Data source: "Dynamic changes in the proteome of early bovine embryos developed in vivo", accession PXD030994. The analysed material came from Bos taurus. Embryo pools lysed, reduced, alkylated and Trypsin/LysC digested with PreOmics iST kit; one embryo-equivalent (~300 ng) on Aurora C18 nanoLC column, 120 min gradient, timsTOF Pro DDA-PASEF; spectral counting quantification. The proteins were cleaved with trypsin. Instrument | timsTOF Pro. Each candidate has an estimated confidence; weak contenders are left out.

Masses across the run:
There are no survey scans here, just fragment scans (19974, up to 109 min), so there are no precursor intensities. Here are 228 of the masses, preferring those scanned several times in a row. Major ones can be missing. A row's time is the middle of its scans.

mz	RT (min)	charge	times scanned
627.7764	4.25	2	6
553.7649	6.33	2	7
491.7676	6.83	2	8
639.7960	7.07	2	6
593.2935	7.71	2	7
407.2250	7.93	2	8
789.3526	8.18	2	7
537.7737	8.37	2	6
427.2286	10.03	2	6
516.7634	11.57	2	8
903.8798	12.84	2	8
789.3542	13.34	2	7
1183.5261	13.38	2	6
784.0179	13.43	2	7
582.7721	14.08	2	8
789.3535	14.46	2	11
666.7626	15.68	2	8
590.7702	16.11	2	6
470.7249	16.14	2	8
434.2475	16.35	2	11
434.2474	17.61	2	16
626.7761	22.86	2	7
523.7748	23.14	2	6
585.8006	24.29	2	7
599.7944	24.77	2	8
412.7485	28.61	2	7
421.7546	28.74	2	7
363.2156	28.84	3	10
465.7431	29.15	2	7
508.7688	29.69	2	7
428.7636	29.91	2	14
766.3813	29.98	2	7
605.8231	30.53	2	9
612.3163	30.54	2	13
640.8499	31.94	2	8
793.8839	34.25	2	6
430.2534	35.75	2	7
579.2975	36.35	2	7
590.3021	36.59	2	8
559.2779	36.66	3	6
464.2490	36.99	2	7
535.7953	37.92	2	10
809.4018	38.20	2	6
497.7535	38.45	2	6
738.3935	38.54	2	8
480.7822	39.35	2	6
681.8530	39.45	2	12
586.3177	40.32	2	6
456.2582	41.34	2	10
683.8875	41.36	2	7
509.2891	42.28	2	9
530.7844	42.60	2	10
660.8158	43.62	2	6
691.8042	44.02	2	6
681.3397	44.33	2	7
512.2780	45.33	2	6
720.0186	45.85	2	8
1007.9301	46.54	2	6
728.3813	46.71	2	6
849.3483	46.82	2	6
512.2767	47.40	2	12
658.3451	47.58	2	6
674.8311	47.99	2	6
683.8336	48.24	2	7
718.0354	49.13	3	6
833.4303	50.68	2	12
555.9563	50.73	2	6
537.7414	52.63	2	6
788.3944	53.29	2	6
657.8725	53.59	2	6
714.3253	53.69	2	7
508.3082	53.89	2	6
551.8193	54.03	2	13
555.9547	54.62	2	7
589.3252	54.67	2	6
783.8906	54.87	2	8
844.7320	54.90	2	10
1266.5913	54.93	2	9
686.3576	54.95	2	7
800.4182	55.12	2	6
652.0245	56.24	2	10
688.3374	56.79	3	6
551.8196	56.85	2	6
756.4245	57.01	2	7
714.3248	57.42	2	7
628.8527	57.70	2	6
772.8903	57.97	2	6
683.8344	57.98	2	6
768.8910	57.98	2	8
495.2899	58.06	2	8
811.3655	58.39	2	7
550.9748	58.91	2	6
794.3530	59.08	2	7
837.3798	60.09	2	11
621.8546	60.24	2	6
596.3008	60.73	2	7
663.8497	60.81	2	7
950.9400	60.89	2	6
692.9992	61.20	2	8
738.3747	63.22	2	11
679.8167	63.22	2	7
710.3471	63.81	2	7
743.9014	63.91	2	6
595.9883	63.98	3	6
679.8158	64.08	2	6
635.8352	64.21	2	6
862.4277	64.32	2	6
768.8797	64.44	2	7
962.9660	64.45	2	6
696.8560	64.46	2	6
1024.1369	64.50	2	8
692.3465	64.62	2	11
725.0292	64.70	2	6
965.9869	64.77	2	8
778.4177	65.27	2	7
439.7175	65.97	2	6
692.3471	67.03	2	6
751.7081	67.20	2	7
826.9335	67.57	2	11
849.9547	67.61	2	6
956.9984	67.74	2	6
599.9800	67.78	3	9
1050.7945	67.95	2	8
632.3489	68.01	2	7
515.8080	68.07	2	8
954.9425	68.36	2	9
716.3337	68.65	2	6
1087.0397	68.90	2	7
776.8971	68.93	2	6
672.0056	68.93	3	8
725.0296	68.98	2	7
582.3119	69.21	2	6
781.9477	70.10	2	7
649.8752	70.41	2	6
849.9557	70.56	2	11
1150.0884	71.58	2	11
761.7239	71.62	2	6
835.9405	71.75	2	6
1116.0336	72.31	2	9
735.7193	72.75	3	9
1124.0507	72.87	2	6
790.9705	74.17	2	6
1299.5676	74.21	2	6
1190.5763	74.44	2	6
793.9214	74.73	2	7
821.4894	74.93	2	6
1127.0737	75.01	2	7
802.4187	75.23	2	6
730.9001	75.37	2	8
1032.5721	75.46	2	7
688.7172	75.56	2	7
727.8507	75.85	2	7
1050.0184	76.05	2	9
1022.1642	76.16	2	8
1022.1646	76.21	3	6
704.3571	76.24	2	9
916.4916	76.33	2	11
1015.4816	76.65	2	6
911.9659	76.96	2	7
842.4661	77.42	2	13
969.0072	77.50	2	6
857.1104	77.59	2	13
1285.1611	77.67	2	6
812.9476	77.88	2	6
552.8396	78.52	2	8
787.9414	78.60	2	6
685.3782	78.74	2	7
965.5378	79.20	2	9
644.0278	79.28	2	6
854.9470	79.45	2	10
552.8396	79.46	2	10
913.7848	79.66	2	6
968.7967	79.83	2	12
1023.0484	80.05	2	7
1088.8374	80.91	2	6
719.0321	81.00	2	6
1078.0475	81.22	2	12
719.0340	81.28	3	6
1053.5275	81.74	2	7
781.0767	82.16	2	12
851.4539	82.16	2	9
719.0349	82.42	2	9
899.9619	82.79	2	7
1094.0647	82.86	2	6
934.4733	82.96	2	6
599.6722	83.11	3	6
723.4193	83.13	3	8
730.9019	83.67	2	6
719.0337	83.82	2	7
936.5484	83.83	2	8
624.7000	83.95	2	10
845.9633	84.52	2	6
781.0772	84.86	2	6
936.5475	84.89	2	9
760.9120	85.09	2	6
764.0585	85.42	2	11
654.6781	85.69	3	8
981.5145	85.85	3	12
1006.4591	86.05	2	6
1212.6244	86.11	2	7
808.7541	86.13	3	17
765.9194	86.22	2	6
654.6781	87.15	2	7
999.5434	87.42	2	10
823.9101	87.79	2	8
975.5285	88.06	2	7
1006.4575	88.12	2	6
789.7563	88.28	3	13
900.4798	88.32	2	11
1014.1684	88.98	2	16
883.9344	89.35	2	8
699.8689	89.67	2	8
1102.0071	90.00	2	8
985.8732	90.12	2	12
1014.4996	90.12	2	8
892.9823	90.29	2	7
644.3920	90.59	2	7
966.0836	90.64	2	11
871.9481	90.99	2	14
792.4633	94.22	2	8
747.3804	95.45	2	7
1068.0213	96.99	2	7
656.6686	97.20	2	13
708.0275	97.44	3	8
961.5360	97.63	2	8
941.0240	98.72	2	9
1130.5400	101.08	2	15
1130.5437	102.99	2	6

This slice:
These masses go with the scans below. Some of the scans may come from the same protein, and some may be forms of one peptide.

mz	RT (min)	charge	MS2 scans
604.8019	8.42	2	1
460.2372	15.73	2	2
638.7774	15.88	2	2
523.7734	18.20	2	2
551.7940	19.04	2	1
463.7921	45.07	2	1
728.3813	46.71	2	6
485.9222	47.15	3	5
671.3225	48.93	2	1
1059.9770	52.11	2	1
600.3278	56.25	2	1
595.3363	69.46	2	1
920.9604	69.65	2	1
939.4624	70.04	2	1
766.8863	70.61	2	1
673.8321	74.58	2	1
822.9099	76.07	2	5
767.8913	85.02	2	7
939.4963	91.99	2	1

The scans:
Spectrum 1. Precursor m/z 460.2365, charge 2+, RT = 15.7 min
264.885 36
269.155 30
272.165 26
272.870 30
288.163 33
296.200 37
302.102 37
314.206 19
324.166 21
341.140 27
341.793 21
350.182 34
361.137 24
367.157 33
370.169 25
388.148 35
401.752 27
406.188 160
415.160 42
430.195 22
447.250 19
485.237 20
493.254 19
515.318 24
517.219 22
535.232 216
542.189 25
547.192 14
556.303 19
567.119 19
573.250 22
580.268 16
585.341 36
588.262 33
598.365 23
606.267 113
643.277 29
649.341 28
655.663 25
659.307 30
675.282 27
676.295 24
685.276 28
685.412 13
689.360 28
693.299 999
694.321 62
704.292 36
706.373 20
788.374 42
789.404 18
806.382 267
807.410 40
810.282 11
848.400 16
Identified fragments: y4 = 406.188; y5 +E = 535.232; y6 +A = 606.267; y7 +S = 693.299; y8 +I = 806.382; b3 +IIS = 314.206; y5-H2O = 517.219; y6-H2O = 588.262; y7-H2O = 675.282; y8-H2O = 788.374
Call: IISAEGDSK 0.99

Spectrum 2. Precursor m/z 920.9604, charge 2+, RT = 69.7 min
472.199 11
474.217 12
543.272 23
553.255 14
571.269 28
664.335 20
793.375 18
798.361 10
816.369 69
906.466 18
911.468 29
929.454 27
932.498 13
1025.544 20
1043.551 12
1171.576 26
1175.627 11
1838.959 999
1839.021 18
Identified fragments: y4 = 474.217; y8 = 816.369; y9 +L = 929.454; y11 +EI = 1171.576; b4 = 472.199; b5 +V = 571.269; b9 = 1025.544; y8-H2O = 798.361; b5-H2O = 553.255; a5 = 543.272
Call: EEVNVVEILPSASPDDK 0.90

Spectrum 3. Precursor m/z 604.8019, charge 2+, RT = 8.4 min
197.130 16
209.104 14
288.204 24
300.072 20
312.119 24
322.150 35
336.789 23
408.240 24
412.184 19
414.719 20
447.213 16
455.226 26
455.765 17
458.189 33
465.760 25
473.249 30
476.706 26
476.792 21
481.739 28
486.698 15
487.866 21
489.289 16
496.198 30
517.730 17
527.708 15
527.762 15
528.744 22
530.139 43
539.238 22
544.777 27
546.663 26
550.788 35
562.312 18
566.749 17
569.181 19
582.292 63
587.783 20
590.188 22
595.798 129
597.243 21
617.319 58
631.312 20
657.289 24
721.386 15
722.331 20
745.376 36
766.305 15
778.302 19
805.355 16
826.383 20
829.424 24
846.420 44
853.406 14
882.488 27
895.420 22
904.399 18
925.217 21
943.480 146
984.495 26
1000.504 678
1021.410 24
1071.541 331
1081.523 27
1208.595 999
Identified fragments: y2 +LR = 288.204; y5 +EAE = 617.319; y6 +Q = 745.376; y7 +T = 846.420; y8 +P = 943.480; y9 +G = 1000.504; y10 +A = 1071.541; b2 +HA = 209.104; y7-H2O 2+ = 414.719; y10-NH3 2+ = 527.762; prec-H2O 2+ = 595.798; prec = 1208.595; QEAE internal = 458.189
Call: HAGPTQEAELR 0.99

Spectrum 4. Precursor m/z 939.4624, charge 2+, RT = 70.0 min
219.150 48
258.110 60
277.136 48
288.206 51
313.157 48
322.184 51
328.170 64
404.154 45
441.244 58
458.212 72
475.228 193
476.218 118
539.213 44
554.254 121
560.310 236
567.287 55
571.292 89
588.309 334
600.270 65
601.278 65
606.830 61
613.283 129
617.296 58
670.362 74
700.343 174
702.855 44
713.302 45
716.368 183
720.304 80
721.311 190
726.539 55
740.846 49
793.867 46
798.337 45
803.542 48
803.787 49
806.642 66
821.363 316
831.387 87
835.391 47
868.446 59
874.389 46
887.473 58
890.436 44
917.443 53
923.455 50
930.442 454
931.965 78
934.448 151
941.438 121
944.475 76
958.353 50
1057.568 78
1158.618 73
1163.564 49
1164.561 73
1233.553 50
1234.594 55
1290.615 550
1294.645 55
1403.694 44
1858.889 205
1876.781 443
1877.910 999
Identified fragments: y7 = 720.304; y8 +T = 821.363; y9 +L = 934.448; y12 2+ +ADL = 617.296; y13 +G = 1290.615; y14 +I = 1403.694; b4 = 475.228; b5 +I = 588.309; b7 +GA = 716.368; b8 +D = 831.387; b9 +L = 944.475; b10 +L = 1057.568; b11 +T = 1158.618; b4-NH3 = 458.212; b5-NH3 = 571.292; a2 = 219.150; prec-H2O 2+ = 930.442; prec = 1877.910
Call: VFNNIGADLLTGGESENK 0.90

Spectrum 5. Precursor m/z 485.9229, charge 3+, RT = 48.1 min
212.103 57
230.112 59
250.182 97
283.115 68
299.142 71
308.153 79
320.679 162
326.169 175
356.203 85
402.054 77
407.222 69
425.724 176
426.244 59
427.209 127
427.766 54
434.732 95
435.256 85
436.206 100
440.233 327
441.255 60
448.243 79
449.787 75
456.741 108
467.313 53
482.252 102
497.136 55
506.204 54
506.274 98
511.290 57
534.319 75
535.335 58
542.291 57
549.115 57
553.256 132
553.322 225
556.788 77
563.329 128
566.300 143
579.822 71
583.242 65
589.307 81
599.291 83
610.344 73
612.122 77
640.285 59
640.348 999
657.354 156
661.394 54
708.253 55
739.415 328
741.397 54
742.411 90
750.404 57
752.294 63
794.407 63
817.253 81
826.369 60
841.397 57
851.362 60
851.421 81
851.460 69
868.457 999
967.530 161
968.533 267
Identified fragments: y3 +HQR = 440.233; y4 +I = 553.322; y5 +S = 640.348; y5 2+ = 320.679; y6 +V = 739.415; y7 +E = 868.457; y7 2+ = 434.732; y8 +V = 967.530; b3 +DPI = 326.169; y7-NH3 = 851.421; y7-H2O 2+ = 425.724; y9-H2O 2+ = 556.788
Call: DPIYVEVSIHQR 0.99

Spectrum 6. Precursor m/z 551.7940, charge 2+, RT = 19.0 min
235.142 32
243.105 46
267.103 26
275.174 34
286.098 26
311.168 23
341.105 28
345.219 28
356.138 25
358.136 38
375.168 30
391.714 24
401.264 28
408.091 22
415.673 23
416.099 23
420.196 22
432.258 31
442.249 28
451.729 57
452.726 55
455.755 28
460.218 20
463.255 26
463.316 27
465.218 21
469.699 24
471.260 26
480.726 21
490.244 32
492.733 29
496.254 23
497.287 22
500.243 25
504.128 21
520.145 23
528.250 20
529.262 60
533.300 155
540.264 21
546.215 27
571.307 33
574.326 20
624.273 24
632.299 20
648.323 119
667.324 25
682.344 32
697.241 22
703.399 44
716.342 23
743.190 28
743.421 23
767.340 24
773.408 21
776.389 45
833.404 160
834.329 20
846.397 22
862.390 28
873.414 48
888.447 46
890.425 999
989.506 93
Identified fragments: y3 +LGR = 345.219; y4 +S = 432.258; y5 +T = 533.300; y6 +D = 648.323; y7 +Q = 776.389; y8 +G = 833.404; y9 +G = 890.425; y10 +V = 989.506; y9-NH3 = 873.414; GGQ internal = 243.105; GGQD internal = 358.136
Call: IVGGQDTSLGR 0.99

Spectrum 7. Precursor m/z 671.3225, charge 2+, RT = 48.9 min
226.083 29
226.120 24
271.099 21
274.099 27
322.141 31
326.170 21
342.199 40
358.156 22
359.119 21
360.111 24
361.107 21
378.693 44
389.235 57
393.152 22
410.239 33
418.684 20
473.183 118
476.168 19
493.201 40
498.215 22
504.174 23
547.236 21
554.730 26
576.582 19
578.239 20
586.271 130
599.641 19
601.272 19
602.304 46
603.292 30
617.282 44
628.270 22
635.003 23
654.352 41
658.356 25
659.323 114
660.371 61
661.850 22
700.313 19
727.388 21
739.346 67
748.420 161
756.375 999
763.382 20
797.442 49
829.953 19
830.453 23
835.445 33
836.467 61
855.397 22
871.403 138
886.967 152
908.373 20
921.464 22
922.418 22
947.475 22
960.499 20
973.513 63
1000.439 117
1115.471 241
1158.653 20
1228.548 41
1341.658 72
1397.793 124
Identified fragments: y5 = 602.304; y6 +G = 659.323; y7 +P = 756.375; y7 2+ = 378.693; y8 +D = 871.403; y9 +E = 1000.439; y10 +D = 1115.471; y11 +L = 1228.548; b3 +LLD = 342.199; b5 +ED = 586.271; y7-NH3 = 739.346; LDED internal = 473.183
Call: LLDEDPGPSWGR 0.99

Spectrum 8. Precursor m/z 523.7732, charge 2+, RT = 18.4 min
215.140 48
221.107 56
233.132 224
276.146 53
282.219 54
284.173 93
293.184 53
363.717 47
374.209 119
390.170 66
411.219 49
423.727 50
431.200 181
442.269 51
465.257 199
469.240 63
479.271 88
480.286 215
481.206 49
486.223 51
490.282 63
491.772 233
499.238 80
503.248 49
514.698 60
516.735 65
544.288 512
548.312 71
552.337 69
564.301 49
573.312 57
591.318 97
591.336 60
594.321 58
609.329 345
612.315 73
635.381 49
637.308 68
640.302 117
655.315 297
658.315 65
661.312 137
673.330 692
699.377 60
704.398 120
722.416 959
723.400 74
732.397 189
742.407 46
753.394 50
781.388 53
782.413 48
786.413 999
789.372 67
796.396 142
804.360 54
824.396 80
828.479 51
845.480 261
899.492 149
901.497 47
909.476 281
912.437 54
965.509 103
Identified fragments: y2 +HK = 284.173; y3 +M[Oxidation] = 431.200; y4 +I = 544.288; y5 +E = 673.330; y6 +L = 786.413; y7 +I = 899.492; b3 +M[Oxidation]IL = 374.209; b4 +E = 503.248; y5-CH4SO = 609.329; y5-H2O = 655.315; y6-CH4SO = 722.416; b5-CH4SO = 552.337; a2 = 233.132; prec-CH4SO 2+ = 491.772; EIM[Oxidation] internal = 390.170
Call: M[Oxidation]ILEIM[Oxidation]HK 0.99

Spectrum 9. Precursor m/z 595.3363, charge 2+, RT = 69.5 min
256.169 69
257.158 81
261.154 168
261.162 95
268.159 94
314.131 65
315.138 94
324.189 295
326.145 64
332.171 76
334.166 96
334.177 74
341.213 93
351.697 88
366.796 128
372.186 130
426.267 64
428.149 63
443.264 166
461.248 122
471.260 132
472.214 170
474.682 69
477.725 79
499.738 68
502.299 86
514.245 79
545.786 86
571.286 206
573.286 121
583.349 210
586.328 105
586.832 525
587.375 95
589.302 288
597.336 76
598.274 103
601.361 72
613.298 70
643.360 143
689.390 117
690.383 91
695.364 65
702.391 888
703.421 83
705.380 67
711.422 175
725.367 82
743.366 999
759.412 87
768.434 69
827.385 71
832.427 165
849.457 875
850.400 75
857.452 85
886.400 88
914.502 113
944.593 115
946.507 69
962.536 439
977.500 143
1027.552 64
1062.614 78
Identified fragments: y3 +WQK = 461.248; y4 +Q = 589.302; y5 +L = 702.391; y5 2+ = 351.697; y6 +F = 849.457; y7 +L = 962.536; b3 +QVL = 341.213; b5 +FL = 601.361; y2-H2O = 257.158; y6-NH3 = 832.427; b3-NH3 = 324.189; b4-NH3 = 471.260; b5-H2O = 583.349; b6-H2O = 711.422; prec-H2O 2+ = 586.328; prec-NH3 2+ = 586.832; LFLQ internal = 502.299
Call: QVLFLQWQK 0.99

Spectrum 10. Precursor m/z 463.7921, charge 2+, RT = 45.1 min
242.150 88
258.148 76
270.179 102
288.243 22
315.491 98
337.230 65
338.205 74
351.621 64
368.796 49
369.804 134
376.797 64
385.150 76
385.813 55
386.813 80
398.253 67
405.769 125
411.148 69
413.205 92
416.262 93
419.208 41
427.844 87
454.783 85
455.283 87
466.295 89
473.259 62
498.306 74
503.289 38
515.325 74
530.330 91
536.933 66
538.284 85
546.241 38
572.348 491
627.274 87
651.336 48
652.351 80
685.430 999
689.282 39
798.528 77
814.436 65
Identified fragments: y3 +QLR = 416.262; y4 +V = 515.325; y5 +G = 572.348; y6 +L = 685.430; y7 +I = 798.528; b2 +QI = 242.150; y3-H2O = 398.253; y4-NH3 = 498.306; b3-H2O = 337.230; b3-NH3 = 338.205; prec-H2O 2+ = 454.783; prec-NH3 2+ = 455.283; LGV internal = 270.179
Call: QILGVQLR 0.99

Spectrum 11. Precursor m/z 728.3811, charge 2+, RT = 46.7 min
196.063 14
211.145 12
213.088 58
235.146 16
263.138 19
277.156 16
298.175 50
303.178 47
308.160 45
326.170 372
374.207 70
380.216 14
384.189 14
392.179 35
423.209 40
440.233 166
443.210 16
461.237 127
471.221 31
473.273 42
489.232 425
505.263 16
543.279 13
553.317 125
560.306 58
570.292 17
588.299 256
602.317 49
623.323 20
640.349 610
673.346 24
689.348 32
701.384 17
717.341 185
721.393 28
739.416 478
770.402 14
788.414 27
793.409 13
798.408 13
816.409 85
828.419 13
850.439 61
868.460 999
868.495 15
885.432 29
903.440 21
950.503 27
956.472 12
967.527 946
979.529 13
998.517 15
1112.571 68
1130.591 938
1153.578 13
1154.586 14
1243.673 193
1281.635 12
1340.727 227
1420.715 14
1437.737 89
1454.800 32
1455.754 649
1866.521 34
The same neutral mass as scan 5, at another charge. The peaks in common include that scan's b3, y3, y4, y5, y6, y7 and y8.
Identified fragments: y2 +QR = 303.178; y3 +H = 440.233; y4 +I = 553.317; y5 +S = 640.349; y6 +V = 739.416; y7 +E = 868.460; y8 +V = 967.527; y9 +Y = 1130.591; y10 +I = 1243.673; y11 +P = 1340.727; b2 +DP = 213.088; b3 +I = 326.170; b4 +Y = 489.232; b5 +V = 588.299; b6 +E = 717.341; b7 +V = 816.409; b8 +S = 903.440; b10 +IH = 1153.578; b11 +Q = 1281.635; y3-NH3 = 423.209; y5-NH3 = 623.323; y8-NH3 = 950.503; y9-H2O = 1112.571; b3-H2O = 308.160; b4-H2O = 471.221; b5-H2O = 570.292; b8-H2O = 885.432; b9-H2O = 998.517; a3 = 298.175; a4 = 461.237; a5 = 560.306; a6 = 689.348; a7 = 788.414; prec = 1455.754; PI internal = 211.145; YV internal = 263.138; IY internal = 277.156; PIY internal = 374.207; YVE internal = 392.179; PIYV internal = 473.273; IYVE internal = 505.263; PIYVE internal = 602.317; PIYVEV internal = 701.384; b10 iso1 = 1154.586
Call: DPIYVEVSIHQR 0.99

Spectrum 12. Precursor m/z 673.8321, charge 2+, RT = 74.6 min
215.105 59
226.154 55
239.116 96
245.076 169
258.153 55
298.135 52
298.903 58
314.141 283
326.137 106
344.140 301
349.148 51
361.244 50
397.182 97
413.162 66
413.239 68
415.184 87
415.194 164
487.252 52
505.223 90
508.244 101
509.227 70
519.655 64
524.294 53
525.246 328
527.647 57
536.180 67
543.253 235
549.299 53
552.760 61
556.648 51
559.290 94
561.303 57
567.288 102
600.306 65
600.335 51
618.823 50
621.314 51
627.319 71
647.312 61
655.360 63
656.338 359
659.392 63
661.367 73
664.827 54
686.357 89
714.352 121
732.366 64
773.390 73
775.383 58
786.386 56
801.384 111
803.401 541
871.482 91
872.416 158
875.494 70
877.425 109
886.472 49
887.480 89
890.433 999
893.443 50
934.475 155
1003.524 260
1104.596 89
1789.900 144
Identified fragments: y3 +HSA = 314.141; y4 +T = 415.194; y5 +Q = 543.253; y6 +I = 656.338; y7 +F = 803.401; y8 +S = 890.433; y9 +L = 1003.524; b2 +ED = 245.076; b3 +V = 344.140; y4-H2O = 397.182; y5-H2O = 525.246; y7-NH3 = 786.386; y8-H2O = 872.416; y11-H2O 2+ = 600.306; b3-H2O = 326.137; prec-H2O 2+ = 664.827
Call: EDVLSFIQTHSA 0.99

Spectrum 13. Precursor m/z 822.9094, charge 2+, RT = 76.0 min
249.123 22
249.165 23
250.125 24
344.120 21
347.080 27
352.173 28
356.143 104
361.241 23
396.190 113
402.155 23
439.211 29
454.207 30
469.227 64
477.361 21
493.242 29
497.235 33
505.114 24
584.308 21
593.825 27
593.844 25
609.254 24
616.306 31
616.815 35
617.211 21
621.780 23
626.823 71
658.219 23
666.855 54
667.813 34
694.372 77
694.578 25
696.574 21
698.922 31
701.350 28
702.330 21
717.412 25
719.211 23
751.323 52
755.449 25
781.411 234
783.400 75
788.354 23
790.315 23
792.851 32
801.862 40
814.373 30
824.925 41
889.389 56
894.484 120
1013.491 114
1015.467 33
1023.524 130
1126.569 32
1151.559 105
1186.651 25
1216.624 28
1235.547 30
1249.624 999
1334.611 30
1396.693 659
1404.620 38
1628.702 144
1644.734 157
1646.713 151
Identified fragments: y3 +LTK = 361.241; y6 +SM[Oxidation]V = 694.372; y7 +S = 781.411; y8 +I = 894.484; y9 +E = 1023.524; y11 +PE = 1249.624; y12 +F = 1396.693; b2 +TF = 249.123; b3 +F = 396.190; b4 +P = 493.242; b6 +EE = 751.323; y7-CH4SO = 717.412; y11-H2O 2+ = 616.306; PEE internal = 356.143; PEEI internal = 469.227
Call: TFFPEEISSM[Oxidation]VLTK 0.99

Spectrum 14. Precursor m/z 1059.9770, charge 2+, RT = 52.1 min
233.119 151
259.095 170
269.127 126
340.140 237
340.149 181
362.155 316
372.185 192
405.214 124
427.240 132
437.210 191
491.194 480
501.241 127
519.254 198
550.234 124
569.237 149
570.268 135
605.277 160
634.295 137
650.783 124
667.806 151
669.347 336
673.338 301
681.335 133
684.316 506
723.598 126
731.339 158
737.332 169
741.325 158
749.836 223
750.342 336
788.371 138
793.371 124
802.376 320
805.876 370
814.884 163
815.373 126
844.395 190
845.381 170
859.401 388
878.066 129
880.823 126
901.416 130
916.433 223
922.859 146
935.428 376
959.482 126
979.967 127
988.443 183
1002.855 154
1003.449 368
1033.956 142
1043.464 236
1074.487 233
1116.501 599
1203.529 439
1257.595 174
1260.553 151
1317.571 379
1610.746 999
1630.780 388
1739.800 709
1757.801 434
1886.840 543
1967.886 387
Identified fragments: y3 +EVD = 362.155; y4 +E = 491.194; y7 +PTI = 802.376; y8 +G = 859.401; y9 +G = 916.433; y10 +S = 1003.449; y11 +A = 1074.487; b3 +LYQ = 405.214; b5 +GG = 519.254; b7 +PG = 673.338; b10 +GGG = 844.395; b11 +G = 901.416; b12 +S = 988.443; b14 +GA = 1116.501; b15 +S = 1203.529; b16 +G = 1260.553; b17 +G = 1317.571; b21 = 1757.801; b22 +E = 1886.840; b5-H2O = 501.241; b20-H2O = 1610.746; b21-H2O = 1739.800; b23-H2O = 1967.886; PTIEEV internal = 669.347
Call: LYQGGPGGGGGSGASGGPTIEEVD 0.99

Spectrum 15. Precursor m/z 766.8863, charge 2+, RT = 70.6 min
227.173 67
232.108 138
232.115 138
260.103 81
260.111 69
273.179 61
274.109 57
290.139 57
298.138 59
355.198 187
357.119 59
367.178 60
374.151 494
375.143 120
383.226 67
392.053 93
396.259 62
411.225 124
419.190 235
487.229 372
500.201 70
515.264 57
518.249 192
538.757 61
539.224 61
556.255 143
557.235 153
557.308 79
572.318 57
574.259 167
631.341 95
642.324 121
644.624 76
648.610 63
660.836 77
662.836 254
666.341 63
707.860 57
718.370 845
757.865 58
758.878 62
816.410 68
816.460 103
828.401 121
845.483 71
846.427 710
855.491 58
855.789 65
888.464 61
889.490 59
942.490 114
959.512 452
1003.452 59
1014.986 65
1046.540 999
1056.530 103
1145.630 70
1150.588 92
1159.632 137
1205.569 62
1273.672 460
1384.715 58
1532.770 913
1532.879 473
Identified fragments: y3 +EDR = 419.190; y4 +V = 518.249; y5 +I = 631.341; y6 +S = 718.370; y7 +Q = 846.427; y8 +L = 959.512; y9 +S = 1046.540; y10 +L = 1159.632; y11 +N = 1273.672; b2 +C[Carbamidomethyl]V = 260.103; b3 +N = 374.151; b4 +L = 487.229; b5 +S = 574.259; y8-NH3 = 942.490; y9-NH3 2+ = 515.264; b3-NH3 = 357.119; b5-H2O = 556.255; b5-NH3 = 557.235; a2 = 232.108; prec = 1532.770
Call: C[Carbamidomethyl]VNLSLQSIVEDR 0.99

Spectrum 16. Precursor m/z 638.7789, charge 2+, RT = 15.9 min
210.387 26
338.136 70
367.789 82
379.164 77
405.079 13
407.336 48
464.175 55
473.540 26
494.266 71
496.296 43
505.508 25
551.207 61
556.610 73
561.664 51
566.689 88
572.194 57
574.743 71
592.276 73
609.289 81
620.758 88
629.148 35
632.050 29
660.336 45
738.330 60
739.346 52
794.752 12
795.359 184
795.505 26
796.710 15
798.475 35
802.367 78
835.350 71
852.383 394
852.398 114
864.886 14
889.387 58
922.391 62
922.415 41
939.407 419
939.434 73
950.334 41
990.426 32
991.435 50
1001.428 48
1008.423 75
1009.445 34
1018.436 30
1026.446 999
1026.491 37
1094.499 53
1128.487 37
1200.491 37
Identified fragments: y4 = 494.266; y5 +D = 609.289; y6 +E = 738.330; y7 +G = 795.359; y8 +G = 852.383; y9 +S = 939.407; y10 +S = 1026.446; b3 +SYS = 338.136; y5-NH3 = 592.276; y8-NH3 = 835.350; y9-NH3 = 922.391; y10-H2O = 1008.423; b5-H2O = 464.175
Call: SYSSGGEDGYVR 0.90

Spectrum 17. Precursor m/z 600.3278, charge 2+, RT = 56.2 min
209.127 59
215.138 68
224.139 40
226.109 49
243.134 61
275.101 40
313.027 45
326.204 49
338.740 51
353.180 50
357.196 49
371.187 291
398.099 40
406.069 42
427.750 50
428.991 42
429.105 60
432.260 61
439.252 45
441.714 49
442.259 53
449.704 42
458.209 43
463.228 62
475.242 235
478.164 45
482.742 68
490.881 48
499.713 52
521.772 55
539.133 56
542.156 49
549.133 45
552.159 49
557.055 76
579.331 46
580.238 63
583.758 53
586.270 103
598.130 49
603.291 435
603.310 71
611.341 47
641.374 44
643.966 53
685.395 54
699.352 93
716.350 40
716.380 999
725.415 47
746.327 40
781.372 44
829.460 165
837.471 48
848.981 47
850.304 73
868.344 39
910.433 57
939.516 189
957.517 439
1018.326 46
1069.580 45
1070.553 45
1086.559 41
Identified fragments: y3 +WNR = 475.242; y4 +Q = 603.291; y5 +L = 716.380; y6 +I = 829.460; y7 +Q = 957.517; y8 +E = 1086.559; b2 +LE = 243.134; b3 +Q = 371.187; b6 +ILQ = 725.415; y3-NH3 = 458.209; y4-NH3 = 586.270; y5-NH3 = 699.352; b3-H2O = 353.180; a2 = 215.138
Call: LEQILQWNR 0.99

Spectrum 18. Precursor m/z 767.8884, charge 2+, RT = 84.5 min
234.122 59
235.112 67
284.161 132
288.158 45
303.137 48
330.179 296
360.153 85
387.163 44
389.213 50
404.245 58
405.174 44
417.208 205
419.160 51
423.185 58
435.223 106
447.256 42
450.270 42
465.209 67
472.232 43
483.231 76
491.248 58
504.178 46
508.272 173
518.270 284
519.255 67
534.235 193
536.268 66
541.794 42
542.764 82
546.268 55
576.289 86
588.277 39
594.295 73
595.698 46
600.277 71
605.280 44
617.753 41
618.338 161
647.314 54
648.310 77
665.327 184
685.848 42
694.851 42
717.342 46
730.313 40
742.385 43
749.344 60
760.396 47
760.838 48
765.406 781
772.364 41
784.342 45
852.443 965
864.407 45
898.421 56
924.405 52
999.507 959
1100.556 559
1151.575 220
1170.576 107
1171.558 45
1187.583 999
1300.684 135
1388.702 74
Identified fragments: y4 = 404.245; y6 +VD = 618.338; y7 +F = 765.406; y8 +S = 852.443; y9 +F = 999.507; y10 +T = 1100.556; y11 +S = 1187.583; y11 2+ = 594.295; y12 +I = 1300.684; b2 +FS = 235.112; b4 +IS = 435.223; b5 +T = 536.268; y9-H2O 2+ = 491.248; y11-NH3 = 1170.576; y13-NH3 2+ = 685.848; b3-H2O = 330.179; b4-H2O = 417.208; b6-H2O = 665.327; a5 = 508.272; STFS internal = 423.185
Call: FSISTFSFVDSVAK 0.99

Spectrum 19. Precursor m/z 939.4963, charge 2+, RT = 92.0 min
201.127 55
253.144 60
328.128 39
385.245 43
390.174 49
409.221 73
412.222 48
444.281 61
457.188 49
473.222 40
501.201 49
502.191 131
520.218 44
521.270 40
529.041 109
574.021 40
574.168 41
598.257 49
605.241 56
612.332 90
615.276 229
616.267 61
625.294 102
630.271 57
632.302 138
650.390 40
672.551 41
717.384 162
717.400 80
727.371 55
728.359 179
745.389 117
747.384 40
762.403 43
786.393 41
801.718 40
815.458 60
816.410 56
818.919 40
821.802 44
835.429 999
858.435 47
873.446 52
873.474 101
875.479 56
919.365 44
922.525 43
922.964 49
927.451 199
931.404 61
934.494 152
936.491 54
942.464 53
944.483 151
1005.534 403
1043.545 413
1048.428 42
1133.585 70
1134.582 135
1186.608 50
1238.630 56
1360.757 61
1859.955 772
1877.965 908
Identified fragments: y3 +SFR = 409.221; y5 +TD = 625.294; y7 +PL = 835.429; y8 +V = 934.494; y9 +A = 1005.534; y10 +Q = 1133.585; y16 2+ = 875.479; b4 = 390.174; b6 +EL = 632.302; b7 +L = 745.389; b8 +Q = 873.446; b9 +A = 944.483; b10 +V = 1043.545; b5-H2O = 501.201; b5-NH3 = 502.191; b6-NH3 = 615.276; b7-H2O = 727.371; b7-NH3 = 728.359; b9-NH3 = 927.451; prec = 1877.965
Call: QGFGELLQAVPLTDSFR 0.90

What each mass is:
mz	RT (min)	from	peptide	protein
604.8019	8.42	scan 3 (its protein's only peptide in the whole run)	HAGPTQEAELR	RRS1 (rests on one peptide)
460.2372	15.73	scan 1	IISAEGDSK	PHB1
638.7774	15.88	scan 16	SYSSGGEDGYVR	EIF3I
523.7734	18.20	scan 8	M[Oxidation]ILEIM[Oxidation]HK	IGF2BP1
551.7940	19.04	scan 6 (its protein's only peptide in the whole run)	IVGGQDTSLGR	HPN (rests on one peptide)
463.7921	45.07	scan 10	QILGVQLR	B3GNT3
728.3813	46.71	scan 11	DPIYVEVSIHQR	ZP4
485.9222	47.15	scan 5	DPIYVEVSIHQR	ZP4
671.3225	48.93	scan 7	LLDEDPGPSWGR	BCL2L10
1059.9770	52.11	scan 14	LYQGGPGGGGGSGASGGPTIEEVD	HSPA2
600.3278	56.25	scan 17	LEQILQWNR	ESYT1
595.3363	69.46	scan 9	QVLFLQWQK	B3GNT3
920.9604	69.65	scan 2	EEVNVVEILPSASPDDK	NPM2
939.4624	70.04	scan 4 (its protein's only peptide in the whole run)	VFNNIGADLLTGGESENK	SCYL2 (rests on one peptide)
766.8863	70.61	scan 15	C[Carbamidomethyl]VNLSLQSIVEDR	CCAR2
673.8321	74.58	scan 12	EDVLSFIQTHSA	CMTR1
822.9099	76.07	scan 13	TFFPEEISSM[Oxidation]VLTK	HSPA2
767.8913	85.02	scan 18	FSISTFSFVDSVAK	ZP4
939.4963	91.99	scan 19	QGFGELLQAVPLTDSFR	APEX1

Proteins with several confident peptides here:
- Scans 5, 11 and 18: 2 peptides of Zona pellucida sperm-binding protein 4 (ZP4, Q9BH11). These scans cover residues 344-355 and 417-430 of its 534 residues.
- Scans 9 and 10: 2 peptides of Hexosyltransferase (B3GNT3, A4IFK5). These scans cover residues 135-142 and 189-197 of its 372 residues.
- Scans 13 and 14: 2 peptides of Heat shock-related 70 kDa protein 2 (HSPA2, P34933). These scans cover residues 114-127 and 613-636 of its 636 residues.